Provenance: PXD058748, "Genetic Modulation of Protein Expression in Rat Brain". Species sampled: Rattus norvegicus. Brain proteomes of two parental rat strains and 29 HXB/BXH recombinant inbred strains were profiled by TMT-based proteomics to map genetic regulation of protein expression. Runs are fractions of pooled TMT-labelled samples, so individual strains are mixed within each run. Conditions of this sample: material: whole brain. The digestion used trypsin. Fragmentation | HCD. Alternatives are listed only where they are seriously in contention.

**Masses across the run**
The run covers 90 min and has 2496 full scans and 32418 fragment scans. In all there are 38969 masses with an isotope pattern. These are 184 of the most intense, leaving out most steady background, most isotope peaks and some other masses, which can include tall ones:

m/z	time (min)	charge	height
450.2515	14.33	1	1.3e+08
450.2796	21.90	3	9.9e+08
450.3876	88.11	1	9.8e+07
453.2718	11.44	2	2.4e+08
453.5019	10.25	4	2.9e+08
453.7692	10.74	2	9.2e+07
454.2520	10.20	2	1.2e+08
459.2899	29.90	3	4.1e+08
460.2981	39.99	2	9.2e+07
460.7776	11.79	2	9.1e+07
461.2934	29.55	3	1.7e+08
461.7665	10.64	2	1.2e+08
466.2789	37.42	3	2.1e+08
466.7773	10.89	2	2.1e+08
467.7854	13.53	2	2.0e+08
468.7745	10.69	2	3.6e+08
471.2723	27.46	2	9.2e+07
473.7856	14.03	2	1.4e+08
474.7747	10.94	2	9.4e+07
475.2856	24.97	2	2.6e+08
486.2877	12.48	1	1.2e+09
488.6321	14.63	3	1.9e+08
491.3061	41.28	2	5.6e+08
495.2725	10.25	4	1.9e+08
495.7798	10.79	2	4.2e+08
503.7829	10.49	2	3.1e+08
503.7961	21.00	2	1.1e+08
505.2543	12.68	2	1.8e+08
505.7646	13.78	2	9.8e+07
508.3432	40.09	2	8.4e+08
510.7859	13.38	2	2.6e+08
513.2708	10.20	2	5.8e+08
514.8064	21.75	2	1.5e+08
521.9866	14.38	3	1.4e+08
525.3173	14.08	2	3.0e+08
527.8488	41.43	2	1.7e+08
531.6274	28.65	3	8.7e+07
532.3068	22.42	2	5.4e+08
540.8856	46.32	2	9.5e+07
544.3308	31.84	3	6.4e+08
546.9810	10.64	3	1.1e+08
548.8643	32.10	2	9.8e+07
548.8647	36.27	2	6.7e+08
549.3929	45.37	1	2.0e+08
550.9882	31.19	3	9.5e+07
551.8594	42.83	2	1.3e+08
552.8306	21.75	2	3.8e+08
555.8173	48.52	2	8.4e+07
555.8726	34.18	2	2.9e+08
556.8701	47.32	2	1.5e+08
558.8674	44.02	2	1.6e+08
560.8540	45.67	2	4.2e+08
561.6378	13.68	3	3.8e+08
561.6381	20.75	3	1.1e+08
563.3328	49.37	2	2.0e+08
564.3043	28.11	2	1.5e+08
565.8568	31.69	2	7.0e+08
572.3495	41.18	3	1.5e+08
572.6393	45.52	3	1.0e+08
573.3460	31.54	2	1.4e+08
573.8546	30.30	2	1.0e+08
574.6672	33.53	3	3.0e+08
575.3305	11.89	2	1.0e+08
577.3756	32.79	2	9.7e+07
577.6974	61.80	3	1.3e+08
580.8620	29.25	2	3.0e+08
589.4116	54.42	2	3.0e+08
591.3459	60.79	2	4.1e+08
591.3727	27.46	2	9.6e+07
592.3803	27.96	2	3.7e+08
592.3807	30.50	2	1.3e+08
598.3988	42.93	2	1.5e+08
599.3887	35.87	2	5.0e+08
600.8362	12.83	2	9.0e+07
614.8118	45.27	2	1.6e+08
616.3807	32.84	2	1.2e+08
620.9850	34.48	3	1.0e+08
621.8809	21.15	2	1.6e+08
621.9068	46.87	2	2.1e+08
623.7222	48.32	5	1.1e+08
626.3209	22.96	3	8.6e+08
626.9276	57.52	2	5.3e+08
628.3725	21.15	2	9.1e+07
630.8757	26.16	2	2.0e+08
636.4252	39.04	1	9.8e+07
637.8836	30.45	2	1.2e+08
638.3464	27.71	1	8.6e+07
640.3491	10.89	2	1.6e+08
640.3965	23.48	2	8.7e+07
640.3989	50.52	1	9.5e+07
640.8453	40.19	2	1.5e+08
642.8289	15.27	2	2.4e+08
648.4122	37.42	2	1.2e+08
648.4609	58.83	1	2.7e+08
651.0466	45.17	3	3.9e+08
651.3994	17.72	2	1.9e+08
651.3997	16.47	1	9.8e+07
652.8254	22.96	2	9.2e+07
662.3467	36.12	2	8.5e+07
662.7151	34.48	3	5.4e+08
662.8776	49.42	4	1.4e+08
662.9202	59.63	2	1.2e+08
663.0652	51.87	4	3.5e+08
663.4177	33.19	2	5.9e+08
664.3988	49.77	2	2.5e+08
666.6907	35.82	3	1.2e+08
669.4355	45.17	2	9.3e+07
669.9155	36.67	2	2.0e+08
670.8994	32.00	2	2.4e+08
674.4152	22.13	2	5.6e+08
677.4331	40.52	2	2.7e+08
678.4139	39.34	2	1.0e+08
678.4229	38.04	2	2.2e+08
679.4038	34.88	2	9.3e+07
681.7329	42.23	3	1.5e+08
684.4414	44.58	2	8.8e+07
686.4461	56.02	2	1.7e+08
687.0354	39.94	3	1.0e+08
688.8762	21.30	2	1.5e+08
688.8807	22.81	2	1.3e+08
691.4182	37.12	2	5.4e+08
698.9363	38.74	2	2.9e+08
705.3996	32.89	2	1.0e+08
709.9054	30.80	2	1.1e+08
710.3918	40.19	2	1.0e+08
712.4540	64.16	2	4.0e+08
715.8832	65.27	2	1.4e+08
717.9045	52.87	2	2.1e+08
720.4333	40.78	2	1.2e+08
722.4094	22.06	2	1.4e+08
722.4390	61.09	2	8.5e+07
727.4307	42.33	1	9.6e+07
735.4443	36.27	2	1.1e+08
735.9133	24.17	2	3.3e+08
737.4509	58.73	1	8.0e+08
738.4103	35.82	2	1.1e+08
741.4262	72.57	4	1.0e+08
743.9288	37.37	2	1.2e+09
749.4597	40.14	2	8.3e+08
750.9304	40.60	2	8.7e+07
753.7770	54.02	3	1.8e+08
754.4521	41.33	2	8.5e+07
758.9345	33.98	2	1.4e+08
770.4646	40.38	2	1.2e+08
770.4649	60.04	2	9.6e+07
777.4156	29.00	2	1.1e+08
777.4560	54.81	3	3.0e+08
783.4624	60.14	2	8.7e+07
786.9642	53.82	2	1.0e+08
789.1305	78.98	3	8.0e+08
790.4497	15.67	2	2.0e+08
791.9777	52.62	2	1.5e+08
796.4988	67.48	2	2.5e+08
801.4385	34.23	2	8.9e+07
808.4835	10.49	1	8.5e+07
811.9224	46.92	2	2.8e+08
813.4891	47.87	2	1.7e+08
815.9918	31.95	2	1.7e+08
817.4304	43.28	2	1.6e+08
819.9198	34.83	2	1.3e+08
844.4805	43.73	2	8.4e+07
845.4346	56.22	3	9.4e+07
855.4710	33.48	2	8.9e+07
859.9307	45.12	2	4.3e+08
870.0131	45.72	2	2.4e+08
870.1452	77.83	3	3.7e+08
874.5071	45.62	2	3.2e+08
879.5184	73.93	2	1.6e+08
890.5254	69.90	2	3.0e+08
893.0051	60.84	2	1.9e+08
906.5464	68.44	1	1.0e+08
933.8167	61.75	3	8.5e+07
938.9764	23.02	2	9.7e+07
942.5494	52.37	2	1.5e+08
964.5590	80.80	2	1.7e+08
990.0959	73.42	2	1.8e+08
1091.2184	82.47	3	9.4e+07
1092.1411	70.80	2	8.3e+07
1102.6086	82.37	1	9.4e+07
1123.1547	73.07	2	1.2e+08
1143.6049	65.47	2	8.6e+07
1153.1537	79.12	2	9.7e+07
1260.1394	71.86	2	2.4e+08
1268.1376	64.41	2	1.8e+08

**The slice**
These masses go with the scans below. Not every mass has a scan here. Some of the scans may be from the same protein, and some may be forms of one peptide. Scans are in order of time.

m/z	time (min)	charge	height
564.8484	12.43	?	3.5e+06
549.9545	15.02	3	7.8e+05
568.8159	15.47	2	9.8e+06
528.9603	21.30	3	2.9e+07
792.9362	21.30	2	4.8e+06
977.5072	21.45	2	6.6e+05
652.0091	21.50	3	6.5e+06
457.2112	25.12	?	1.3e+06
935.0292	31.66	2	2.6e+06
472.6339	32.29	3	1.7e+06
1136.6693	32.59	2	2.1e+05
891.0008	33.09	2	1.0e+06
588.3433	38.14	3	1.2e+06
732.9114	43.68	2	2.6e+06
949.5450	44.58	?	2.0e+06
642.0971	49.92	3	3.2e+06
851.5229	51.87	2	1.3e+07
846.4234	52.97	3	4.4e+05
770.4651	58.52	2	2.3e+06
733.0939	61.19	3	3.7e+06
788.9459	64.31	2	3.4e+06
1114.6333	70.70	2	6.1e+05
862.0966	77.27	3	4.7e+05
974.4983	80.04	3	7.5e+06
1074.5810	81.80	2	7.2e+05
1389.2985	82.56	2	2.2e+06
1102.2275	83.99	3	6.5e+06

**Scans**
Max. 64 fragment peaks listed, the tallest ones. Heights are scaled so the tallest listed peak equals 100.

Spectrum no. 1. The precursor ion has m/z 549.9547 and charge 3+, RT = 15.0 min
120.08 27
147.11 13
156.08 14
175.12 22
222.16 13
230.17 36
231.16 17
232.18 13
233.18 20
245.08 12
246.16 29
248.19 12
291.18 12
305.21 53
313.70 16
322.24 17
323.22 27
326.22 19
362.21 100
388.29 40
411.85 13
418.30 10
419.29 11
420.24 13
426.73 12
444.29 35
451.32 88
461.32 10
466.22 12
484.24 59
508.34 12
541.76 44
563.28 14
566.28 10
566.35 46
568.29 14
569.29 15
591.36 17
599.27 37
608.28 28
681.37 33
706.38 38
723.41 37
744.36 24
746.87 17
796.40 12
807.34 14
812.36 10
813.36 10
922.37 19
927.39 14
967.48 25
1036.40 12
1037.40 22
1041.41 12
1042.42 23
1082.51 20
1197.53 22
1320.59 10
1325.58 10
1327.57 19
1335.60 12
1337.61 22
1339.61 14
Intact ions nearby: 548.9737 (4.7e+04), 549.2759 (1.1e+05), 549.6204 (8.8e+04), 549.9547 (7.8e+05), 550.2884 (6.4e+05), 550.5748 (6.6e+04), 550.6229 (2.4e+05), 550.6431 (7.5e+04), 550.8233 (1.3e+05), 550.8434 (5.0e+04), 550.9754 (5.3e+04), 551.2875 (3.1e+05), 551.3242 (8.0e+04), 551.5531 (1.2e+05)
ID: [TMTpro]-RFDEDDDK[TMTpro] - 99%
Matched peaks: y_1 (451.32); y_2 (566.35); y_3 (681.37); y_4 (796.40); b_1 (461.32); b_1++ (231.16); b_3 (723.41); b_3++ (362.21); b_4++ (426.73); b_5 (967.48); b_5++ (484.24); b_6 (1082.51); b_6++ (541.76); b_7 (1197.53); b_7++ (599.27); b_2-NH3 (591.36); b_3-NH3 (706.38); internal-DE (245.08); Imm-F (120.08); cleaved tag (305.21)

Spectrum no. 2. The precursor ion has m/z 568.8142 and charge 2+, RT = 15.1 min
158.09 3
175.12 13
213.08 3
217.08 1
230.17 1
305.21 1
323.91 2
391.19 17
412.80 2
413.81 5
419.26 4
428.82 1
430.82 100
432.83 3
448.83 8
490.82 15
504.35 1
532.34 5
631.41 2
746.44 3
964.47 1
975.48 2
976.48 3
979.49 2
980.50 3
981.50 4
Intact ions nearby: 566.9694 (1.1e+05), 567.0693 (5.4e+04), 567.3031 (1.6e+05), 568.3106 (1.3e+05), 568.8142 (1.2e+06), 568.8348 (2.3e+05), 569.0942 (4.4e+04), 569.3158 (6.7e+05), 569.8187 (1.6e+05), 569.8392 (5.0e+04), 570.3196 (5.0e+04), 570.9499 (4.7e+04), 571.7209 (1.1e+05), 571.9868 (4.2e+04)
ID: [TMTpro]-NLVDSER - 98%
Matched peaks: y_1 (175.12); y_3 (391.19); b_1 (419.26); b_2 (532.34); b_3 (631.41); b_4 (746.44); y_1-NH3 (158.09); a_2 (504.35); cleaved tag (305.21)

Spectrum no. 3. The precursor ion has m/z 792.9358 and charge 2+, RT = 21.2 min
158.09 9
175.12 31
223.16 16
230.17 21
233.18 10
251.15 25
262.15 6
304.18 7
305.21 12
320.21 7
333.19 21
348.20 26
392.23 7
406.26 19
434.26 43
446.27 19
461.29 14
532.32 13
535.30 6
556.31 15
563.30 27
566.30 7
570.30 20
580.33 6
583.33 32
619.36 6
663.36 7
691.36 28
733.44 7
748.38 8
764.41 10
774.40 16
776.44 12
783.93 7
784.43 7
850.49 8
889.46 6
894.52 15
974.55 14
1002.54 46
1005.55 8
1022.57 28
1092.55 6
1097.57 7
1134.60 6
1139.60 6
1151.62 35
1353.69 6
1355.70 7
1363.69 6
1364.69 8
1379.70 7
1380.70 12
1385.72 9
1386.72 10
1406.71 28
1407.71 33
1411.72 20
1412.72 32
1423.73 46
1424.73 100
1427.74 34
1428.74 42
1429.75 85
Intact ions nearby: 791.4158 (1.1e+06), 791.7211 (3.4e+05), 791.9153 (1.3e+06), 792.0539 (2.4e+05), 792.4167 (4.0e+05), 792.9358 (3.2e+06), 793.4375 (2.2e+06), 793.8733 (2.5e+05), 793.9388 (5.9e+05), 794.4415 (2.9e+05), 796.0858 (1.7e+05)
ID: [TMTpro]-EEQTPLHIASR - 99%
Matched peaks: y_1 (175.12); y_2 (262.15); y_3 (333.19); y_4 (446.27); y_5 (583.33); y_8 (894.52); y_9 (1022.57); y_10 (1151.62); b_1 (434.26); b_2 (563.30); b_3 (691.36); b_5 (889.46); b_6 (1002.54); b_7 (1139.60); b_7++ (570.30); y_1-NH3 (158.09); y_5-NH3 (566.30); y_7-NH3 (776.44); y_9-NH3 (1005.55); y_10-NH3 (1134.60); b_4-H2O (774.40); a_1 (406.26); a_2 (535.30); a_3 (663.36); a_6 (974.55); p-H2O++ (783.93); p-NH3++ (784.43); internal-PLH (348.20); internal-PLHI (461.29); internal-PLHIA (532.32); internal-PLHIAS (619.36); cleaved tag (305.21)

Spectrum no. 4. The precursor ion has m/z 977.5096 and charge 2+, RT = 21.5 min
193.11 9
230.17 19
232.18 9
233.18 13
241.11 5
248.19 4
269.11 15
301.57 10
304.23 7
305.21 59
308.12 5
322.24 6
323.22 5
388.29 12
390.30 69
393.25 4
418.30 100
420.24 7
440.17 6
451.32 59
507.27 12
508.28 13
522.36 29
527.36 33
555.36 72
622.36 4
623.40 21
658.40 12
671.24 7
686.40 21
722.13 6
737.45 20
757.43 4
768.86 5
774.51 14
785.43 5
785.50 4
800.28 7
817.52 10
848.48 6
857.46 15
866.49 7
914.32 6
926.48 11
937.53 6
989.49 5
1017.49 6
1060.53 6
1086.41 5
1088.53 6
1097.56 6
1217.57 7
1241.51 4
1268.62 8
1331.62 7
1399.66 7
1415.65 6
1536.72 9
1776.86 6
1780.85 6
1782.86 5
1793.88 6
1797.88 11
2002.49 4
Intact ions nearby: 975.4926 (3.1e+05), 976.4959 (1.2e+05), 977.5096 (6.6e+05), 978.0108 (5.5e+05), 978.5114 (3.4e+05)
ID: [TMTpro]-IHMGNC[Carbamidomethyl]AENTAK[TMTpro] - 99%
Matched peaks: y_1 (451.32); y_2 (522.36); y_3 (623.40); y_4 (737.45); y_5 (866.49); y_6 (937.53); y_7 (1097.56); y_9 (1268.62); y_10 (1399.66); y_11 (1536.72); y_11++ (768.86); b_1 (418.30); b_2 (555.36); b_3 (686.40); b_5 (857.46); b_6 (1017.49); b_7 (1088.53); b_8 (1217.57); b_9 (1331.62); y_5-H2O (848.48); a_1 (390.30); a_2 (527.36); a_3 (658.40); a_6 (989.49); a_7 (1060.53); internal-HM-CO (241.11); internal-HM (269.11); internal-HMGN (440.17); cleaved tag (305.21)

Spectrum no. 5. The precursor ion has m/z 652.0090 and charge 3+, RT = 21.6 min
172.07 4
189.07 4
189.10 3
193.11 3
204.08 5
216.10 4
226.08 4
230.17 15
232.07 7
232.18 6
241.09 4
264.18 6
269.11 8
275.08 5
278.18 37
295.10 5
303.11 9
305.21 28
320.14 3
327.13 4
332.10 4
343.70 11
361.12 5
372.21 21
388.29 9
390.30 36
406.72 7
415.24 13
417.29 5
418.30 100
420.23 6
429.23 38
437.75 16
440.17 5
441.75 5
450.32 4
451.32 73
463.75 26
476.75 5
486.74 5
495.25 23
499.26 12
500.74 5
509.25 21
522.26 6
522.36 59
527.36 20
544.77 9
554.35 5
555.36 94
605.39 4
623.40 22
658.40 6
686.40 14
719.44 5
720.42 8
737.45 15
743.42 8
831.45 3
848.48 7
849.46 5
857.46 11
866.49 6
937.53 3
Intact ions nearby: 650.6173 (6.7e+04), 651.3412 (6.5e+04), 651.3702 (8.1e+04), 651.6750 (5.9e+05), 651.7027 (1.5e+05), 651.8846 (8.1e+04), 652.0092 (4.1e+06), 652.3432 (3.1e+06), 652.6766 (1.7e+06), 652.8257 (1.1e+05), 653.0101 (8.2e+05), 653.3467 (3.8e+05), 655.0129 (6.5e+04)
The same neutral mass as scan 4, in a different charge state and at about the same time. The peaks in common include scan 4's b_3, b_5, y_1, y_2, y_3, y_4, y_5 and y_6.
ID: [TMTpro]-IHMGNC[Carbamidomethyl]AENTAK[TMTpro] - 99%
Matched peaks: y_1 (451.32); y_2 (522.36); y_3 (623.40); y_4 (737.45); y_5 (866.49); y_6 (937.53); b_1 (418.30); b_2 (555.36); b_2++ (278.18); b_3 (686.40); b_3++ (343.70); b_4 (743.42); b_4++ (372.21); b_5 (857.46); b_5++ (429.23); b_6++ (509.25); b_7++ (544.77); y_3-H2O (605.39); y_4-H2O (719.44); y_4-NH3 (720.42); y_5-H2O (848.48); y_5-NH3 (849.46); b_5-H2O++ (420.23); b_6-NH3++ (500.74); a_1 (390.30); a_2 (527.36); a_3 (658.40); internal-GN (172.07); internal-MG (189.07); internal-C[Carbamidomethyl]A-CO (204.08); internal-NT (216.10); internal-C[Carbamidomethyl]A (232.07); internal-HM (269.11); internal-NC[Carbamidomethyl] (275.08); internal-MGN (303.11); internal-GNC[Carbamidomethyl] (332.10); internal-C[Carbamidomethyl]AE (361.12); internal-HMGN (440.17); cleaved tag (305.21)

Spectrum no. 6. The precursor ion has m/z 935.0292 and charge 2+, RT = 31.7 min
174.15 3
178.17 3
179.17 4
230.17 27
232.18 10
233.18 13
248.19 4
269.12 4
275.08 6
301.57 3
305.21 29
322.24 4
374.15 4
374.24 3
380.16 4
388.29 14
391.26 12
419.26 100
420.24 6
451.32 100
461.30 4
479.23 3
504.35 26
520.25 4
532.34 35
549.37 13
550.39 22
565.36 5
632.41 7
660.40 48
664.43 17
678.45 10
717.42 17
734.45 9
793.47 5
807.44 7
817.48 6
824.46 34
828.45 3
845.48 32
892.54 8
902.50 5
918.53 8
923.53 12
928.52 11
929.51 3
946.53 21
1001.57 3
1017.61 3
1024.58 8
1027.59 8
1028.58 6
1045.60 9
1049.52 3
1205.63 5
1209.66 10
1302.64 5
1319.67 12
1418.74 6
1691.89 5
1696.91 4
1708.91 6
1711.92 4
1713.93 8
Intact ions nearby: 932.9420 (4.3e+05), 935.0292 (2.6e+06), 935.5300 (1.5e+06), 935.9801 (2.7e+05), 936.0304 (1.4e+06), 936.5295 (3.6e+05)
ID: [TMTpro]-NLQGQTVC[Carbamidomethyl]NVK[TMTpro] - 99%
Matched peaks: y_1 (451.32); y_2 (550.39); y_3 (664.43); y_4 (824.46); y_5 (923.53); y_6 (1024.58); y_8 (1209.66); b_1 (419.26); b_2 (532.34); b_3 (660.40); b_4 (717.42); b_5 (845.48); b_6 (946.53); b_7 (1045.60); b_8 (1205.63); b_9 (1319.67); b_10 (1418.74); y_4-NH3 (807.44); b_5-NH3 (828.45); b_6-H2O (928.52); b_6-NH3 (929.51); b_7-H2O (1027.59); b_7-NH3 (1028.58); b_9-NH3 (1302.64); a_1 (391.26); a_2 (504.35); a_3 (632.41); a_5 (817.48); a_6 (918.53); a_7 (1017.61); internal-C[Carbamidomethyl]N (275.08); internal-VC[Carbamidomethyl]N (374.15); cleaved tag (305.21)

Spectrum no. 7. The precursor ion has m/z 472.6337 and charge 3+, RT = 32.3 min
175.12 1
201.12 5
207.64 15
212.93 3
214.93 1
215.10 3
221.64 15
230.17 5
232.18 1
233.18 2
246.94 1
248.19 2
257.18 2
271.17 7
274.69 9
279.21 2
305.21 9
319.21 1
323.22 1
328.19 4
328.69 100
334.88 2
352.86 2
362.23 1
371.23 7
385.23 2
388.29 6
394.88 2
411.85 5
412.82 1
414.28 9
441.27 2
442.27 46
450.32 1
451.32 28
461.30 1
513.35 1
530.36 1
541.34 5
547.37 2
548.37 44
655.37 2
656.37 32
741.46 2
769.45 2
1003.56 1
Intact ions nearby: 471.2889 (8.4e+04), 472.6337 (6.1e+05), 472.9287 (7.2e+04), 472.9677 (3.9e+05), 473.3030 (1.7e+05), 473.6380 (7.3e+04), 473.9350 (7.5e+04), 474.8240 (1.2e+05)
ID: [TMTpro]-HVDIVPK[TMTpro] - 99%
Matched peaks: y_1 (451.32); y_2 (548.37); y_2++ (274.69); b_1 (442.27); b_1++ (221.64); b_2 (541.34); b_2++ (271.17); b_3 (656.37); b_3++ (328.69); b_4 (769.45); b_4++ (385.23); y_2-H2O (530.36); a_1 (414.28); a_2 (513.35); a_4 (741.46); internal-VD (215.10); internal-VDI (328.19); cleaved tag (305.21)

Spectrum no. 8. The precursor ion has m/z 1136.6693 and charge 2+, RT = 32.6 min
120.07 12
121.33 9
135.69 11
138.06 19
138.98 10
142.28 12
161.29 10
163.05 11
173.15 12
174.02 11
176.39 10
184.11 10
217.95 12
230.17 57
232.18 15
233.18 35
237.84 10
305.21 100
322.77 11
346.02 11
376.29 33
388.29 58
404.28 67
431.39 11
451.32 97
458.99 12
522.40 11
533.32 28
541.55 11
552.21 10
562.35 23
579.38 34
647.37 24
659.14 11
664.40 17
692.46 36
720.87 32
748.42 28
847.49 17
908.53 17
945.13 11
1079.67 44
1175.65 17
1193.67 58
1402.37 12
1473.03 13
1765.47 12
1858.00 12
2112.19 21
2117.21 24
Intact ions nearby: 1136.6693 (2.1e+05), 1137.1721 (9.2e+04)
ID: [TMTpro]-VENK[TMTpro]PTSSELQK[TMTpro] - 99%
Matched peaks: y_1 (451.32); y_2 (579.38); y_3 (692.46); y_5 (908.53); y_8 (1193.67); b_1 (404.28); b_2 (533.32); b_3 (647.37); b_4 (1079.67); b_10++ (847.49); y_2-NH3 (562.35); y_8-H2O (1175.65); a_1 (376.29); cleaved tag (305.21)

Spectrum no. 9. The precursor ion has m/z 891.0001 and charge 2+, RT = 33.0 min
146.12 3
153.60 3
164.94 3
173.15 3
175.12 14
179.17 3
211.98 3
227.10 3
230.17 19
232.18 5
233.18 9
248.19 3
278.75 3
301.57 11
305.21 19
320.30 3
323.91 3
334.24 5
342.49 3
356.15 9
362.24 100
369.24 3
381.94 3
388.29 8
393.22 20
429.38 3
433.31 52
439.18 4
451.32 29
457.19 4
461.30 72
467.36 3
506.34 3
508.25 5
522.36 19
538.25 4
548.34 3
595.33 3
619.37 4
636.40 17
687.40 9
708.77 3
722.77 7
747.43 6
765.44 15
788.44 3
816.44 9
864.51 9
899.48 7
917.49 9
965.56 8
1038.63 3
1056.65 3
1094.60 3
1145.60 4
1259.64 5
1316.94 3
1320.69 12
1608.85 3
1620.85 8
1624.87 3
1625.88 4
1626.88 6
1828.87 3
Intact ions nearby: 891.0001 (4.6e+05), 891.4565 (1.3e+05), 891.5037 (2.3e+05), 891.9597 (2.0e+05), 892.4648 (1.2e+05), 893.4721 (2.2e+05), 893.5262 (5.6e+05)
ID: [TMTpro]-GVPEETVENAK[TMTpro] - 99%
Matched peaks: y_1 (451.32); y_2 (522.36); y_3 (636.40); y_4 (765.44); y_5 (864.51); y_6 (965.56); y_7 (1094.60); y_9 (1320.69); b_1 (362.24); b_2 (461.30); b_4 (687.40); b_5 (816.44); b_6 (917.49); b_8 (1145.60); b_9 (1259.64); y_3-NH3 (619.37); y_4-H2O (747.43); b_6-H2O (899.48); a_1 (334.24); a_2 (433.31); a_5 (788.44); internal-PE (227.10); internal-PEE (356.15); internal-PEET (457.19); cleaved tag (305.21)

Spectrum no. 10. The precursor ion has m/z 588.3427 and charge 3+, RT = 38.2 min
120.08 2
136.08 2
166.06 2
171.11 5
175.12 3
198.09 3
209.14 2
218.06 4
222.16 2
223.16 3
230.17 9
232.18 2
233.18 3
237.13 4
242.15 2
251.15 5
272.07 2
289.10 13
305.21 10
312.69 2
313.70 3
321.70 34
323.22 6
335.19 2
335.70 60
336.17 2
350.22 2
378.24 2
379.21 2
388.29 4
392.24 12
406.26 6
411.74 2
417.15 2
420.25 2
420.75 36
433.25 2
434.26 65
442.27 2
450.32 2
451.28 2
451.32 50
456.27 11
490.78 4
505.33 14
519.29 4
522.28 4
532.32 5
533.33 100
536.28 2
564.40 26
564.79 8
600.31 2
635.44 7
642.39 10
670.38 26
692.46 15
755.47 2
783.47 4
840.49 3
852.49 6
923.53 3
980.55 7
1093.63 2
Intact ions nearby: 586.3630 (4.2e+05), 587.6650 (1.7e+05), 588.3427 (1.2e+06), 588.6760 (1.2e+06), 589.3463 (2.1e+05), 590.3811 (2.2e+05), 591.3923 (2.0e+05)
ID: [TMTpro]-EVHLGAC[Carbamidomethyl]GALK[TMTpro] - 99%
Matched peaks: y_1 (451.32); y_2 (564.40); y_3 (635.44); y_4 (692.46); y_5 (852.49); y_6 (923.53); y_7 (980.55); y_7++ (490.78); y_8 (1093.63); b_1 (434.26); b_2 (533.33); b_3 (670.38); b_3++ (335.70); b_4 (783.47); b_4++ (392.24); b_5 (840.49); b_5++ (420.75); b_6++ (456.27); b_7++ (536.28); b_8++ (564.79); b_9++ (600.31); b_5-H2O++ (411.74); a_1 (406.26); a_2 (505.33); a_3 (642.39); a_4 (755.47); internal-LG (171.11); internal-VH-CO (209.14); internal-C[Carbamidomethyl]G (218.06); internal-HL-CO (223.16); internal-VH (237.13); internal-LGA (242.15); internal-HL (251.15); internal-GAC[Carbamidomethyl] (289.10); internal-VHL (350.22); internal-HLGA (379.21); cleaved tag (305.21)

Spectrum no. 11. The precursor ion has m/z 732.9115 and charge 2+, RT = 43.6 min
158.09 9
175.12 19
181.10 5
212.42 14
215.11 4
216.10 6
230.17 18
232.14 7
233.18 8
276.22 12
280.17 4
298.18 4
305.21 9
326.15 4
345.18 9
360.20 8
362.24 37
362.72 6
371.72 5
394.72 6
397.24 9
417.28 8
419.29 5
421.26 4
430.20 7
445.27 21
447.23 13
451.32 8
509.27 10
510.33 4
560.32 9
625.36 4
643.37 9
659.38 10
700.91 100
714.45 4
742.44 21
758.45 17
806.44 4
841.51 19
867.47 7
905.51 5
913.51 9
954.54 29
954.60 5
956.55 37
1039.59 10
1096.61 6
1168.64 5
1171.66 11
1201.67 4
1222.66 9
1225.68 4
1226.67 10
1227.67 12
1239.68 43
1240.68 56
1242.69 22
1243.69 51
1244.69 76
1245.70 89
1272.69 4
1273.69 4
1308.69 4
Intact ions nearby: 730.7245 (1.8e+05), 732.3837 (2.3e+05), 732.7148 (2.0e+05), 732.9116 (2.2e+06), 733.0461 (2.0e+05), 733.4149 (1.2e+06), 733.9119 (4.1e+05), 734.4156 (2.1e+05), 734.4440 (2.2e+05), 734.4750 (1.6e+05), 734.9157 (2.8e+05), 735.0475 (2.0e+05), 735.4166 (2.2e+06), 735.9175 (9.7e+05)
ID: [TMTpro]-GM[Oxidation]PTVVISQGR - 99%
Matched peaks: y_1 (175.12); y_2 (232.14); y_3 (360.20); y_4 (447.23); y_5 (560.32); y_6 (659.38); y_7 (758.45); y_9 (956.55); b_1 (362.24); b_2 (509.27); b_5 (806.44); b_6 (905.51); y_1-NH3 (158.09); y_2-NH3 (215.11); y_4-NH3 (430.20); y_10-CH4SO (1039.59); b_2-CH4SO (445.27); b_4-CH4SO (643.37); b_5-CH4SO (742.44); b_6-CH4SO (841.51); b_7-CH4SO (954.60); b_10-H2O (1272.69); p-CH4SO++ (700.91); internal-PTV-H2O (280.17); internal-PTV (298.18); internal-PTVV (397.24); internal-PTVVI (510.33); cleaved tag (305.21); b_10-H2O 13C (1273.69)

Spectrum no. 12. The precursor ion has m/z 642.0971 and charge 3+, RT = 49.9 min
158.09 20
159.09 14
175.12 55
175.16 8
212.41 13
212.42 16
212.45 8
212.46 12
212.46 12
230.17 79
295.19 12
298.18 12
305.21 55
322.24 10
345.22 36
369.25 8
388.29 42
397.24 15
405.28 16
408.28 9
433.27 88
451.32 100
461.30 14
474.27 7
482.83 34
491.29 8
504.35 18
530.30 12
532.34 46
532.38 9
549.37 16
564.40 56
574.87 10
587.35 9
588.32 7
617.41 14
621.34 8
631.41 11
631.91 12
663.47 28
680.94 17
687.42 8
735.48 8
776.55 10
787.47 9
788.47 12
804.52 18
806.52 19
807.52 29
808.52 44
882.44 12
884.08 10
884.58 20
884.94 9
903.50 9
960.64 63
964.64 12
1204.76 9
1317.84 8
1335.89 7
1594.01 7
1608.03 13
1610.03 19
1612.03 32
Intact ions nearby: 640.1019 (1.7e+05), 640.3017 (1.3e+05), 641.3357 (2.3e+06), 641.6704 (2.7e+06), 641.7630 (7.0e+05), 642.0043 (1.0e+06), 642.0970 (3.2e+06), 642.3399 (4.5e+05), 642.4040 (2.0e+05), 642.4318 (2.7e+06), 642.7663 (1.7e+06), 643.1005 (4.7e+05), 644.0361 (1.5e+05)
ID: [TMTpro]-QVK[TMTpro]PSLVIK[TMTpro] - 99%
Matched peaks: y_1 (451.32); y_2 (564.40); y_3 (663.47); y_4 (776.55); y_6 (960.64); b_1 (433.27); b_2 (532.34); b_3 (964.64); b_3++ (482.83); b_5++ (574.87); b_6++ (631.41); b_7++ (680.94); a_1 (405.28); a_2 (504.35); internal-PSL (298.18); internal-PSLV (397.24); cleaved tag (305.21); b_6++ 13C (631.91)
Apparently also in the isolation window: [TMTpro]-WEEDRDTVIEGLR, charge 3, m/z 641.34; its peaks: y_1 (175.12); y_3 (345.22); y_4 (474.27); y_5 (587.35); y_7 (787.47)

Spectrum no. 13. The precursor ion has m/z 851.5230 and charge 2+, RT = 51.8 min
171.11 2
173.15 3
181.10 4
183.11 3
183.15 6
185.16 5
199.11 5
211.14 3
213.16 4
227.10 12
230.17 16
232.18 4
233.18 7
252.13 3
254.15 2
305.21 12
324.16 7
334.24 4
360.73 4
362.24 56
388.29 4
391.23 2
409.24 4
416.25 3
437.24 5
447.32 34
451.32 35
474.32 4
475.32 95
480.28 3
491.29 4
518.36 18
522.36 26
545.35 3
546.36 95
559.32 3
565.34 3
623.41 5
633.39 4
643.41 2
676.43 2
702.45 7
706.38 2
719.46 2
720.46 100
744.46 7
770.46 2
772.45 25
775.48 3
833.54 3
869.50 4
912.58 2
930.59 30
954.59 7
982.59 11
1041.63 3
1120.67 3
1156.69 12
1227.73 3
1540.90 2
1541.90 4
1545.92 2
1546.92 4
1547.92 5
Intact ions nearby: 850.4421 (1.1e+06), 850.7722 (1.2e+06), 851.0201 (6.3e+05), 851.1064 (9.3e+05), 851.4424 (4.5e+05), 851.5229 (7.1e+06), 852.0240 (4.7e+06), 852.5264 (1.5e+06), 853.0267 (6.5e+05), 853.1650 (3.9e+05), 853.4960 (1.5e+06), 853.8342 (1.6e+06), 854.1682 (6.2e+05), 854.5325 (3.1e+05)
ID: [TMTpro]-GLAPEPLPTAK[TMTpro] - 99%
Matched peaks: y_1 (451.32); y_2 (522.36); y_3 (623.41); y_4 (720.46); y_5 (833.54); y_6 (930.59); y_8 (1156.69); y_9 (1227.73); b_1 (362.24); b_2 (475.32); b_3 (546.36); b_4 (643.41); b_5 (772.45); b_6 (869.50); b_7 (982.59); y_4-H2O (702.45); y_6-H2O (912.58); y_7-H2O (1041.63); a_1 (334.24); a_2 (447.32); a_3 (518.36); a_5 (744.46); a_7 (954.59); internal-PT-CO (171.11); internal-PT-H2O (181.10); internal-PL-CO (183.15); internal-PT (199.11); internal-PL (211.14); internal-PE (227.10); internal-PEP (324.16); internal-PLPT (409.24); internal-PEPL (437.24); internal-PLPTA (480.28); cleaved tag (305.21)

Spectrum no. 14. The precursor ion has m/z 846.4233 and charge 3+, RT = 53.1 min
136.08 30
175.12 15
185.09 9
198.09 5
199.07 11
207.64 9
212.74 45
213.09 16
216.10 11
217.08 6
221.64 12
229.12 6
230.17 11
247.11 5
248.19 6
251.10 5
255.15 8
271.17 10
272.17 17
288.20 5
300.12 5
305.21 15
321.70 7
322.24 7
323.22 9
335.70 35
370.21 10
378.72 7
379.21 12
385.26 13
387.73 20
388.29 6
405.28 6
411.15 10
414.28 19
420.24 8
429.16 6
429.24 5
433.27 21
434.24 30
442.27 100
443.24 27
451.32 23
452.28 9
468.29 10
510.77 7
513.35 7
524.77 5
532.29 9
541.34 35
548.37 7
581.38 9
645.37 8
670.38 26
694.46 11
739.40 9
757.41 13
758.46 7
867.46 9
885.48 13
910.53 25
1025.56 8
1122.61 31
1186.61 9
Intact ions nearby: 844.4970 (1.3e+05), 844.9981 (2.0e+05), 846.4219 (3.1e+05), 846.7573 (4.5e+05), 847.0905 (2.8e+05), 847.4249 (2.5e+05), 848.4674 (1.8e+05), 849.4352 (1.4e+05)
ID: [TMTpro]-HVESQYSSEPDSELLM[Oxidation]LPR - 99%
Matched peaks: y_1 (175.12); y_2 (272.17); y_3 (385.26); y_4 (532.29); y_5 (645.37); y_6 (758.46); y_10 (1186.61); b_1 (442.27); b_1++ (221.64); b_2 (541.34); b_2++ (271.17); b_3 (670.38); b_3++ (335.70); b_4 (757.41); b_4++ (379.21); b_5 (885.48); b_5++ (443.24); b_6++ (524.77); y_2-NH3 (255.15); y_4-CH4SO (468.29); y_5-CH4SO (581.38); y_6-CH4SO (694.46); y_8-CH4SO (910.53); y_9-CH4SO (1025.56); y_10-CH4SO (1122.61); b_4-H2O (739.40); b_4-H2O++ (370.21); b_5-H2O (867.46); b_5-H2O++ (434.24); a_1 (414.28); a_2 (513.35); internal-PD-CO (185.09); internal-SQ-H2O (198.09); internal-ES-H2O (199.07); internal-PD (213.09); internal-SQ (216.10); internal-ES (217.08); internal-VE (229.12); internal-YS (251.10); internal-PDS (300.12); internal-SEPD (429.16); Imm-Y (136.08); cleaved tag (305.21)

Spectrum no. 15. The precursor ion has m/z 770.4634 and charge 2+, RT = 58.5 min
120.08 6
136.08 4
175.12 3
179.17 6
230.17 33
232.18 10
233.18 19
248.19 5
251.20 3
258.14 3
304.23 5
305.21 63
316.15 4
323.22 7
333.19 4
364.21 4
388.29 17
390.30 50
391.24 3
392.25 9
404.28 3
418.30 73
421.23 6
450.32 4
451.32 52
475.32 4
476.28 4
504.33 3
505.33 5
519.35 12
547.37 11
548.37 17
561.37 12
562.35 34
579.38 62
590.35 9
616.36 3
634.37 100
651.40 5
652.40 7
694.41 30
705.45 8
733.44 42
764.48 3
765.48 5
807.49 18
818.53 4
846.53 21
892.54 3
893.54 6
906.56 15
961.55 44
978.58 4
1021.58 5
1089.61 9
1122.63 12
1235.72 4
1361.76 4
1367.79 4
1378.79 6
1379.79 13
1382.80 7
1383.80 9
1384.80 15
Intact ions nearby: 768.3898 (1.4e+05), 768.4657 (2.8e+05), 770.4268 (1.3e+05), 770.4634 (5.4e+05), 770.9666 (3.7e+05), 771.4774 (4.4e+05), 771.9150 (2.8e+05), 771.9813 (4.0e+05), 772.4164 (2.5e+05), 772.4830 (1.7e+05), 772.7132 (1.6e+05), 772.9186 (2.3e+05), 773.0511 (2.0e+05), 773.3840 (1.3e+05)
ID: [TMTpro]-ITDVLDQK[TMTpro] - 99%
Matched peaks: y_1 (451.32); y_2 (579.38); y_3 (694.41); y_4 (807.49); y_5 (906.56); y_6 (1021.58); y_7 (1122.63); b_1 (418.30); b_2 (519.35); b_3 (634.37); b_4 (733.44); b_5 (846.53); b_6 (961.55); b_7 (1089.61); y_2-H2O (561.37); y_2-NH3 (562.35); b_3-H2O (616.36); a_1 (390.30); a_4 (705.45); a_5 (818.53); internal-TDV (316.15); cleaved tag (305.21)

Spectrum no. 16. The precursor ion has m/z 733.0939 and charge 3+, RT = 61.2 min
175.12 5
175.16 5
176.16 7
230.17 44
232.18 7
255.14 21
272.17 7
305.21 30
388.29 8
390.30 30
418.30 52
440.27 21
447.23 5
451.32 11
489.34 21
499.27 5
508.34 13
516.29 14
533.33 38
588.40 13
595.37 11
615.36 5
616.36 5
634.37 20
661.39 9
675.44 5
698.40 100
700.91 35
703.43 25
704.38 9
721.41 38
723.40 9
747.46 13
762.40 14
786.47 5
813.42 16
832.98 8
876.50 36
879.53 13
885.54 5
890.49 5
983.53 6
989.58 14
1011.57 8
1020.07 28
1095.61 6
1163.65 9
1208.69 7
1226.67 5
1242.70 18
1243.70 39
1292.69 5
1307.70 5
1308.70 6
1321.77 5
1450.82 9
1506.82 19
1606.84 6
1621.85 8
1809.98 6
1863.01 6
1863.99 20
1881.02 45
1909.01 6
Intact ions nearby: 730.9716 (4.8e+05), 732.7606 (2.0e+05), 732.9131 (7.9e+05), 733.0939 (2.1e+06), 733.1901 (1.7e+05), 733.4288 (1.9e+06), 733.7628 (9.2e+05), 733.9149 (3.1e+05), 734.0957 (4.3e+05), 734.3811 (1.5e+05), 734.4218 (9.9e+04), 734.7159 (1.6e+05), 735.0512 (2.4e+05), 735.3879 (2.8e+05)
ID: [TMTpro]-IDTIEIITDRQSGK[TMTpro] - 99%
Matched peaks: y_1 (451.32); y_2 (508.34); y_3 (595.37); y_5 (879.53); y_5++ (440.27); y_7 (1095.61); y_8 (1208.69); y_9 (1321.77); y_9++ (661.39); y_10 (1450.82); y_12++ (832.98); y_13++ (890.49); b_1 (418.30); b_2 (533.33); b_3 (634.37); b_4 (747.46); b_5 (876.50); b_6 (989.58); b_3-H2O (616.36); a_1 (390.30); cleaved tag (305.21)

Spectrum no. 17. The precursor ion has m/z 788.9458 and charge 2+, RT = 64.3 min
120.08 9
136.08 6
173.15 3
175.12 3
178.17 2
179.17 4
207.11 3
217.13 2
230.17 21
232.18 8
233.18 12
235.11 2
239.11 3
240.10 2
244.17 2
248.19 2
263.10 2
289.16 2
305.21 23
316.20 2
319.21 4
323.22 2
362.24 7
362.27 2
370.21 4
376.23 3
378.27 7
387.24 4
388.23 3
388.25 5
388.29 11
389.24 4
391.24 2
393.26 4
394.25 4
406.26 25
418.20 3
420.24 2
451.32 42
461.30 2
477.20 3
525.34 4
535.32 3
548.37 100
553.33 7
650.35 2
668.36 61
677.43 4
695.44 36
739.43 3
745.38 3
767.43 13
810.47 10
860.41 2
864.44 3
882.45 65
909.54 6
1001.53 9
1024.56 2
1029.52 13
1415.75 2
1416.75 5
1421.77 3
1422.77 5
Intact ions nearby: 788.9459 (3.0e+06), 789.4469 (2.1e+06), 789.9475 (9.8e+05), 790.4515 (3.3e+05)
ID: [TMTpro]-EYAVDFPK[TMTpro] - 85%
Matched peaks: y_1 (451.32); y_2 (548.37); y_3 (695.44); y_4 (810.47); y_5 (909.54); b_3 (668.36); b_4 (767.43); b_5 (882.45); b_6 (1029.52); y_3-H2O (677.43); b_3-H2O (650.35); b_5-H2O (864.44); a_1 (406.26); a_4 (739.43); a_6 (1001.53); internal-YA-CO (207.11); internal-YA (235.11); internal-DF (263.10); Imm-F (120.08); Imm-Y (136.08); cleaved tag (305.21)

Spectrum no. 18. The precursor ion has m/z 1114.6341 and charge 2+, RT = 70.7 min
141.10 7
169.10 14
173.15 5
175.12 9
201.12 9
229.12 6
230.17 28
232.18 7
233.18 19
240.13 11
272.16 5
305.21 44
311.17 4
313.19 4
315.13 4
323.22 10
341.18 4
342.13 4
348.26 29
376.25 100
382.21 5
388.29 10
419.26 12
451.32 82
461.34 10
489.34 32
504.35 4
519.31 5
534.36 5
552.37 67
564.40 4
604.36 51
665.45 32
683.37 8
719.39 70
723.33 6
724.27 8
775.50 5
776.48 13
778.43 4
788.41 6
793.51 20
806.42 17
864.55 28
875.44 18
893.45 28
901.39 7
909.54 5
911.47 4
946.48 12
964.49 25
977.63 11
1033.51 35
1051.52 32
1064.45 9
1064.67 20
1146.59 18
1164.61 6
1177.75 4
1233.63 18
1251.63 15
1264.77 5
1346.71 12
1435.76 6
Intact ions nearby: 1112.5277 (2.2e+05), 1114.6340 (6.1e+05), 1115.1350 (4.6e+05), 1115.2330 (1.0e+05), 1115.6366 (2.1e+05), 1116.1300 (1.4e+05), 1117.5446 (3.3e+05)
ID: [TMTpro]-AIDDSSASISLAQLTK[TMTpro] - 99%
Matched peaks: y_1 (451.32); y_2 (552.37); y_3 (665.45); y_4 (793.51); y_5 (864.55); y_6 (977.63); y_7 (1064.67); y_8 (1177.75); y_9 (1264.77); b_1 (376.25); b_2 (489.34); b_3 (604.36); b_4 (719.39); b_5 (806.42); b_6 (893.45); b_7 (964.49); b_8 (1051.52); b_9 (1164.61); b_10 (1251.63); b_12 (1435.76); y_2-H2O (534.36); y_4-H2O (775.50); y_4-NH3 (776.48); b_5-H2O (788.41); b_6-H2O (875.44); b_7-H2O (946.48); b_8-H2O (1033.51); b_9-H2O (1146.59); b_10-H2O (1233.63); b_11-H2O (1346.71); a_1 (348.26); a_2 (461.34); a_5 (778.43); internal-SI (201.12); internal-ID (229.12); internal-ASI (272.16); internal-LAQ (313.19); cleaved tag (305.21)

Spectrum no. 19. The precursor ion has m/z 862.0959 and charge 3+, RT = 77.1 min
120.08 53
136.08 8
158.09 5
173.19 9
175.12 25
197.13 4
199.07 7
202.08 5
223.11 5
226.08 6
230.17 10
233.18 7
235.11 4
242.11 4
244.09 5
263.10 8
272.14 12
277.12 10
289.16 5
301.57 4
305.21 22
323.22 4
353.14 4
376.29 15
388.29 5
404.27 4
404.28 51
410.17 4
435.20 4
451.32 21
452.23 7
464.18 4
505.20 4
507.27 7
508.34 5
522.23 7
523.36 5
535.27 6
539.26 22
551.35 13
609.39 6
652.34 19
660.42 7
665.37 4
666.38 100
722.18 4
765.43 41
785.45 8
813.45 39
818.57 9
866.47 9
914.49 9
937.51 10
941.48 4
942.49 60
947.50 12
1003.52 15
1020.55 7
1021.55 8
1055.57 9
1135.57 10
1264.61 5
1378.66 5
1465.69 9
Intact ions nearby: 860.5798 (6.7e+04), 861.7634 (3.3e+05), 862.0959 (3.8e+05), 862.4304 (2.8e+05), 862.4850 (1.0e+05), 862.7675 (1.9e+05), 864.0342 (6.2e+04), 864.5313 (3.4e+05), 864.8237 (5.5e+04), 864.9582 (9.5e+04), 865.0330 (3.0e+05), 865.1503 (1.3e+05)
ID: [TMTpro]-VFDFELSNEDM[Oxidation]ATLLSYNR - 90%
Matched peaks: y_1 (175.12); y_2 (289.16); y_3 (452.23); y_4 (539.26); y_5 (652.34); y_6 (765.43); y_7 (866.47); y_8 (937.51); b_1 (404.28); b_2 (551.35); b_3 (666.38); b_4 (813.45); b_5 (942.49); b_6 (1055.57); y_1-NH3 (158.09); y_2-NH3 (272.14); y_3-NH3 (435.20); y_4-NH3 (522.23); y_9-CH4SO (1020.55); y_10-CH4SO (1135.57); y_11-CH4SO (1264.61); y_12-CH4SO (1378.66); y_13-CH4SO (1465.69); a_1 (376.29); a_2 (523.36); a_4 (785.45); a_5 (914.49); internal-SN (202.08); internal-NE-H2O (226.08); internal-FD-CO (235.11); internal-NE (244.09); internal-FD (263.10); internal-FE (277.12); internal-FDF (410.17); Imm-F (120.08); Imm-Y (136.08); cleaved tag (305.21); y_9-CH4SO 13C (1021.55)

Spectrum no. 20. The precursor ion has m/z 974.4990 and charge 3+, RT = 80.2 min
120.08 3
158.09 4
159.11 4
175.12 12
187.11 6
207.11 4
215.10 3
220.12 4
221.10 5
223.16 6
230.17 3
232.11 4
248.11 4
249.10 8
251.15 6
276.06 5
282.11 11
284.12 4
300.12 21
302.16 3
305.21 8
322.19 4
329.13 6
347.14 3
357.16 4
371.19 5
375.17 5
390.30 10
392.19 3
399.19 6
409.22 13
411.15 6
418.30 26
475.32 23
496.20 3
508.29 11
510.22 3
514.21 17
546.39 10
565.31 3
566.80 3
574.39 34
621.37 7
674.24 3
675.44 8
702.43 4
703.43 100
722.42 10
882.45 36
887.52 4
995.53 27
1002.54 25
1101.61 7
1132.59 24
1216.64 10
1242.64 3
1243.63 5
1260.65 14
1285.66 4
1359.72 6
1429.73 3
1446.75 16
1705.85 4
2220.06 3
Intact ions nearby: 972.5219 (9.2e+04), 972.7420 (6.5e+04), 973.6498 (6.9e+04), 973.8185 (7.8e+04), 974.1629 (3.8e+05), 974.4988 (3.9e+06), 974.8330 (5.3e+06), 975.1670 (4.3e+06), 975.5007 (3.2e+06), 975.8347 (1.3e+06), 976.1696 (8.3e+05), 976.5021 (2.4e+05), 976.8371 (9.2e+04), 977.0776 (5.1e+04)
ID: [TMTpro]-LGVEPSDVDC[Carbamidomethyl]VSVQHIC[Carbamidomethyl]TIVSFR - 99%
Matched peaks: y_1 (175.12); y_2 (322.19); y_3 (409.22); y_4 (508.29); y_5 (621.37); y_6 (722.42); y_7 (882.45); y_8 (995.53); y_9 (1132.59); y_9++ (566.80); y_10 (1260.65); y_11 (1359.72); y_12 (1446.75); y_14 (1705.85); b_1 (418.30); b_2 (475.32); b_3 (574.39); b_4 (703.43); b_6 (887.52); b_7 (1002.54); b_8 (1101.61); b_9 (1216.64); y_1-NH3 (158.09); y_3-NH3 (392.19); y_10-H2O (1242.64); y_10-NH3 (1243.63); y_12-NH3 (1429.73); a_1 (390.30); a_3 (546.39); a_4 (675.44); internal-VS-CO (159.11); internal-VS (187.11); internal-DV (215.10); internal-HI-CO (223.16); internal-HI (251.15); internal-DC[Carbamidomethyl] (276.06); internal-PSD-H2O (282.11); internal-PSD (300.12); internal-C[Carbamidomethyl]VS-H2O (329.13); internal-C[Carbamidomethyl]VS (347.14); internal-IC[Carbamidomethyl]T-H2O (357.16); internal-IC[Carbamidomethyl]T (375.17); internal-PSDV (399.19); internal-PSDVD (514.21); internal-PSDVDC[Carbamidomethyl] (674.24); Imm-F (120.08); cleaved tag (305.21)

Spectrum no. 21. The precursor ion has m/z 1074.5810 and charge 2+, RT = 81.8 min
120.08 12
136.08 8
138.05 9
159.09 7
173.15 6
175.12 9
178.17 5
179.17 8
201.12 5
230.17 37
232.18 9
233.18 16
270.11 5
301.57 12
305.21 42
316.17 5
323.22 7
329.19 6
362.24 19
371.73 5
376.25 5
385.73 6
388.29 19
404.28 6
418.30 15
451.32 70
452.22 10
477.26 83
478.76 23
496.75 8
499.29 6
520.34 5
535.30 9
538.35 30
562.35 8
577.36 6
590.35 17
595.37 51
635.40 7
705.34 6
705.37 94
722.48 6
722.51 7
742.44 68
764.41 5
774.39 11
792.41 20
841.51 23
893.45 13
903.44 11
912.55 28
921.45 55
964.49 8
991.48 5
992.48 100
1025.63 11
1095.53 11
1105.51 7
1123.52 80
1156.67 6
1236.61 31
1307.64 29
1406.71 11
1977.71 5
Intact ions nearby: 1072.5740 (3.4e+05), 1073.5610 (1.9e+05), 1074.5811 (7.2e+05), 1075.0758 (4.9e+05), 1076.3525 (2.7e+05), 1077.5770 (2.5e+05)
ID: [TMTpro]-GDLDSEAMIAVFGSK[TMTpro] - 99%
Matched peaks: y_1 (451.32); y_2 (538.35); y_3 (595.37); y_4 (742.44); y_5 (841.51); y_6 (912.55); y_7 (1025.63); y_8 (1156.67); b_1 (362.24); b_2 (477.26); b_3 (590.35); b_4 (705.37); b_5 (792.41); b_6 (921.45); b_7 (992.48); b_8 (1123.52); b_9 (1236.61); b_10 (1307.64); b_11 (1406.71); y_2-H2O (520.34); y_3-H2O (577.36); b_5-H2O (774.39); b_6-H2O (903.44); b_8-H2O (1105.51); a_3 (562.35); a_5 (764.41); a_6 (893.45); a_7 (964.49); a_8 (1095.53); internal-AMI (316.17); Imm-F (120.08); cleaved tag (305.21)

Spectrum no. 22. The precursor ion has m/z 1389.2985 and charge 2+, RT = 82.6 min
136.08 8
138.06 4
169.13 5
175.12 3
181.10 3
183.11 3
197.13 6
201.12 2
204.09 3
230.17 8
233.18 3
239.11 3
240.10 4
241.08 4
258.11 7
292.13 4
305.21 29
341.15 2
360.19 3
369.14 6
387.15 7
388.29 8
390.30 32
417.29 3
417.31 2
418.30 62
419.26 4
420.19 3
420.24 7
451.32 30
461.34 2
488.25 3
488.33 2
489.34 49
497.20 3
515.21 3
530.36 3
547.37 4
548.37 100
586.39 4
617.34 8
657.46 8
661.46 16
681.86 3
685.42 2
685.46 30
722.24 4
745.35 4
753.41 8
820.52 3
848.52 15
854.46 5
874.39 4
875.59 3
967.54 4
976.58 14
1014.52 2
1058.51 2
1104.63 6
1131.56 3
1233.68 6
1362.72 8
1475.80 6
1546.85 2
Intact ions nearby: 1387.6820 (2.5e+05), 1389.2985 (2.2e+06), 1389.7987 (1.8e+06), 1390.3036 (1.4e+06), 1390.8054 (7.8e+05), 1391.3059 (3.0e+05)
ID: [TMTpro]-IAPVYQQEEIAEGAVTILPK[TMTpro] - 99%
Matched peaks: y_1 (451.32); y_2 (548.37); y_3 (661.46); y_5 (875.59); b_1 (418.30); b_2 (489.34); b_3 (586.39); b_4 (685.46); b_5 (848.52); b_6 (976.58); b_7 (1104.63); b_8 (1233.68); b_9 (1362.72); b_10 (1475.80); b_11 (1546.85); y_2-H2O (530.36); a_1 (390.30); a_2 (461.34); a_4 (657.46); a_5 (820.52); internal-PV-CO (169.13); internal-VT-H2O (183.11); internal-PV (197.13); internal-VT (201.12); internal-QE-H2O (240.10); internal-QE (258.11); internal-YQ (292.13); internal-PVY (360.19); internal-QEE-H2O (369.14); internal-QEE (387.15); internal-YQQ (420.19); internal-PVYQ (488.25); internal-QQEE (515.21); internal-PVYQQE (745.35); Imm-Y (136.08); cleaved tag (305.21)

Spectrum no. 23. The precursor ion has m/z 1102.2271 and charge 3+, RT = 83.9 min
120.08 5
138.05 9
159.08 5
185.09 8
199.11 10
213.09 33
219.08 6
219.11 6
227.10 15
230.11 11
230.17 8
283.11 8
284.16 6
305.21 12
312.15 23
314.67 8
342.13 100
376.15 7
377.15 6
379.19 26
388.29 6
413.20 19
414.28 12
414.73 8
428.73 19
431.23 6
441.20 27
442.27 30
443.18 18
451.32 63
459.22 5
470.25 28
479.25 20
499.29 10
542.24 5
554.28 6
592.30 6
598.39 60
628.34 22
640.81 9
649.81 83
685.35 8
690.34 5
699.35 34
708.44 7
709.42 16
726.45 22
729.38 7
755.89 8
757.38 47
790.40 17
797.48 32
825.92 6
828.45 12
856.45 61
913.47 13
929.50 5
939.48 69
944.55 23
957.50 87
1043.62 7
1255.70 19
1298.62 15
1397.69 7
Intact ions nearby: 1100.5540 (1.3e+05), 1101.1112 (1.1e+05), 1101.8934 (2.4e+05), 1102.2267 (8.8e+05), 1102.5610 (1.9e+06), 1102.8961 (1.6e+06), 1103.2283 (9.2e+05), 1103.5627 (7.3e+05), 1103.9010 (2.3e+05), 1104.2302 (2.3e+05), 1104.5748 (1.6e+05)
ID: [TMTpro]-HGEEVTPEDVLSAAM[Oxidation]YPDVFAQFK[TMTpro] - 99%
Matched peaks: y_1 (451.32); y_2 (598.39); y_3 (726.45); y_4 (797.48); y_5 (944.55); y_6 (1043.62); y_8 (1255.70); b_1 (442.27); b_2 (499.29); b_3 (628.34); b_3++ (314.67); b_4 (757.38); b_4++ (379.19); b_5 (856.45); b_5++ (428.73); b_6 (957.50); b_6++ (479.25); b_8++ (592.30); b_9 (1298.62); b_9++ (649.81); b_10 (1397.69); b_10++ (699.35); b_11++ (755.89); y_3-H2O (708.44); y_3-NH3 (709.42); b_6-H2O (939.48); b_6-H2O++ (470.25); b_9-H2O++ (640.81); b_10-H2O++ (690.34); b_12-H2O++ (790.40); b_13-H2O++ (825.92); a_1 (414.28); a_4 (729.38); a_5 (828.45); a_6 (929.50); internal-SA (159.08); internal-PD-CO (185.09); internal-TP (199.11); internal-PD (213.09); internal-AM[Oxidation] (219.08); internal-FA (219.11); internal-PE (227.10); internal-SAA (230.11); internal-PDV (312.15); internal-PED (342.13); internal-YPD (376.15); internal-SAAM[Oxidation] (377.15); internal-PEDV (441.20); internal-TPED (443.18); internal-PDVF (459.22); internal-PEDVL (554.28); Imm-F (120.08); cleaved tag (305.21)

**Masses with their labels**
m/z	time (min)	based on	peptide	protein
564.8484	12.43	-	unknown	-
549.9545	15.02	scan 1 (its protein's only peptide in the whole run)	[TMTpro]-RFDEDDDK[TMTpro]	Ppfia1 (rests on one peptide)
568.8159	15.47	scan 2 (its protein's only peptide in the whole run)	[TMTpro]-NLVDSER	Tenm3 (rests on one peptide)
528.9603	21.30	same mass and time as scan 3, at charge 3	[TMTpro]-EEQTPLHIASR	Ank2
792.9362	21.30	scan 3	[TMTpro]-EEQTPLHIASR	Ank2
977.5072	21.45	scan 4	[TMTpro]-IHMGNC[Carbamidomethyl]AENTAK[TMTpro]	Acat1
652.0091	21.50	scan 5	[TMTpro]-IHMGNC[Carbamidomethyl]AENTAK[TMTpro]	Acat1
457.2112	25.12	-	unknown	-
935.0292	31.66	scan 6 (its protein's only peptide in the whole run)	[TMTpro]-NLQGQTVC[Carbamidomethyl]NVK[TMTpro]	Nup205 (rests on one peptide)
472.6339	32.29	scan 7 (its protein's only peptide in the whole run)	[TMTpro]-HVDIVPK[TMTpro]	Epg5 (rests on one peptide)
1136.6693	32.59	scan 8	[TMTpro]-VENK[TMTpro]PTSSELQK[TMTpro]	Pam
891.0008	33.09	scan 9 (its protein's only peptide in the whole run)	[TMTpro]-GVPEETVENAK[TMTpro]	Ddx18 (rests on one peptide)
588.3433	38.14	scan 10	[TMTpro]-EVHLGAC[Carbamidomethyl]GALK[TMTpro]	Ctnnd1
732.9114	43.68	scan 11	[TMTpro]-GM[Oxidation]PTVVISQGR	Dpysl4
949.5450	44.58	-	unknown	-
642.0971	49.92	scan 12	[TMTpro]-QVK[TMTpro]PSLVIK[TMTpro]	Ank2
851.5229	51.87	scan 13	[TMTpro]-GLAPEPLPTAK[TMTpro]	Ank2
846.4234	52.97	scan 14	[TMTpro]-HVESQYSSEPDSELLM[Oxidation]LPR	Rims1
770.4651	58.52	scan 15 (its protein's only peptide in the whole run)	[TMTpro]-ITDVLDQK[TMTpro]	Rufy1 (rests on one peptide)
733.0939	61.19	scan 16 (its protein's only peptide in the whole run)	[TMTpro]-IDTIEIITDRQSGK[TMTpro]	Hnrnpa2b1 (rests on one peptide)
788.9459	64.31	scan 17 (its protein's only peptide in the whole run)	[TMTpro]-EYAVDFPK[TMTpro]	Transmembrane protein 182 (A0ABK0LDN9) (rests on one peptide)
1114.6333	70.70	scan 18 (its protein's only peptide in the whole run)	[TMTpro]-AIDDSSASISLAQLTK[TMTpro]	Rbbp6 (rests on one peptide)
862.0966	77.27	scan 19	[TMTpro]-VFDFELSNEDM[Oxidation]ATLLSYNR	Akr1b1
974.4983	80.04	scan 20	[TMTpro]-LGVEPSDVDC[Carbamidomethyl]VSVQHIC[Carbamidomethyl]TIVSFR	Hk1
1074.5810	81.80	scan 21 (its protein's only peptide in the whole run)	[TMTpro]-GDLDSEAMIAVFGSK[TMTpro]	Wdr6 (rests on one peptide)
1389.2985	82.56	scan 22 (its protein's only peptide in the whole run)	[TMTpro]-IAPVYQQEEIAEGAVTILPK[TMTpro]	Grm8 (rests on one peptide)
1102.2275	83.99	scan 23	[TMTpro]-HGEEVTPEDVLSAAM[Oxidation]YPDVFAQFK[TMTpro]	Pc

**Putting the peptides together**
- Scans 3, 12 and 13: 3 peptides of Ankyrin 2 (Ank2, A0A0G2KAS9). These scans cover residues 511-521, 1708-1716 and 1757-1767 of its 4013 residues.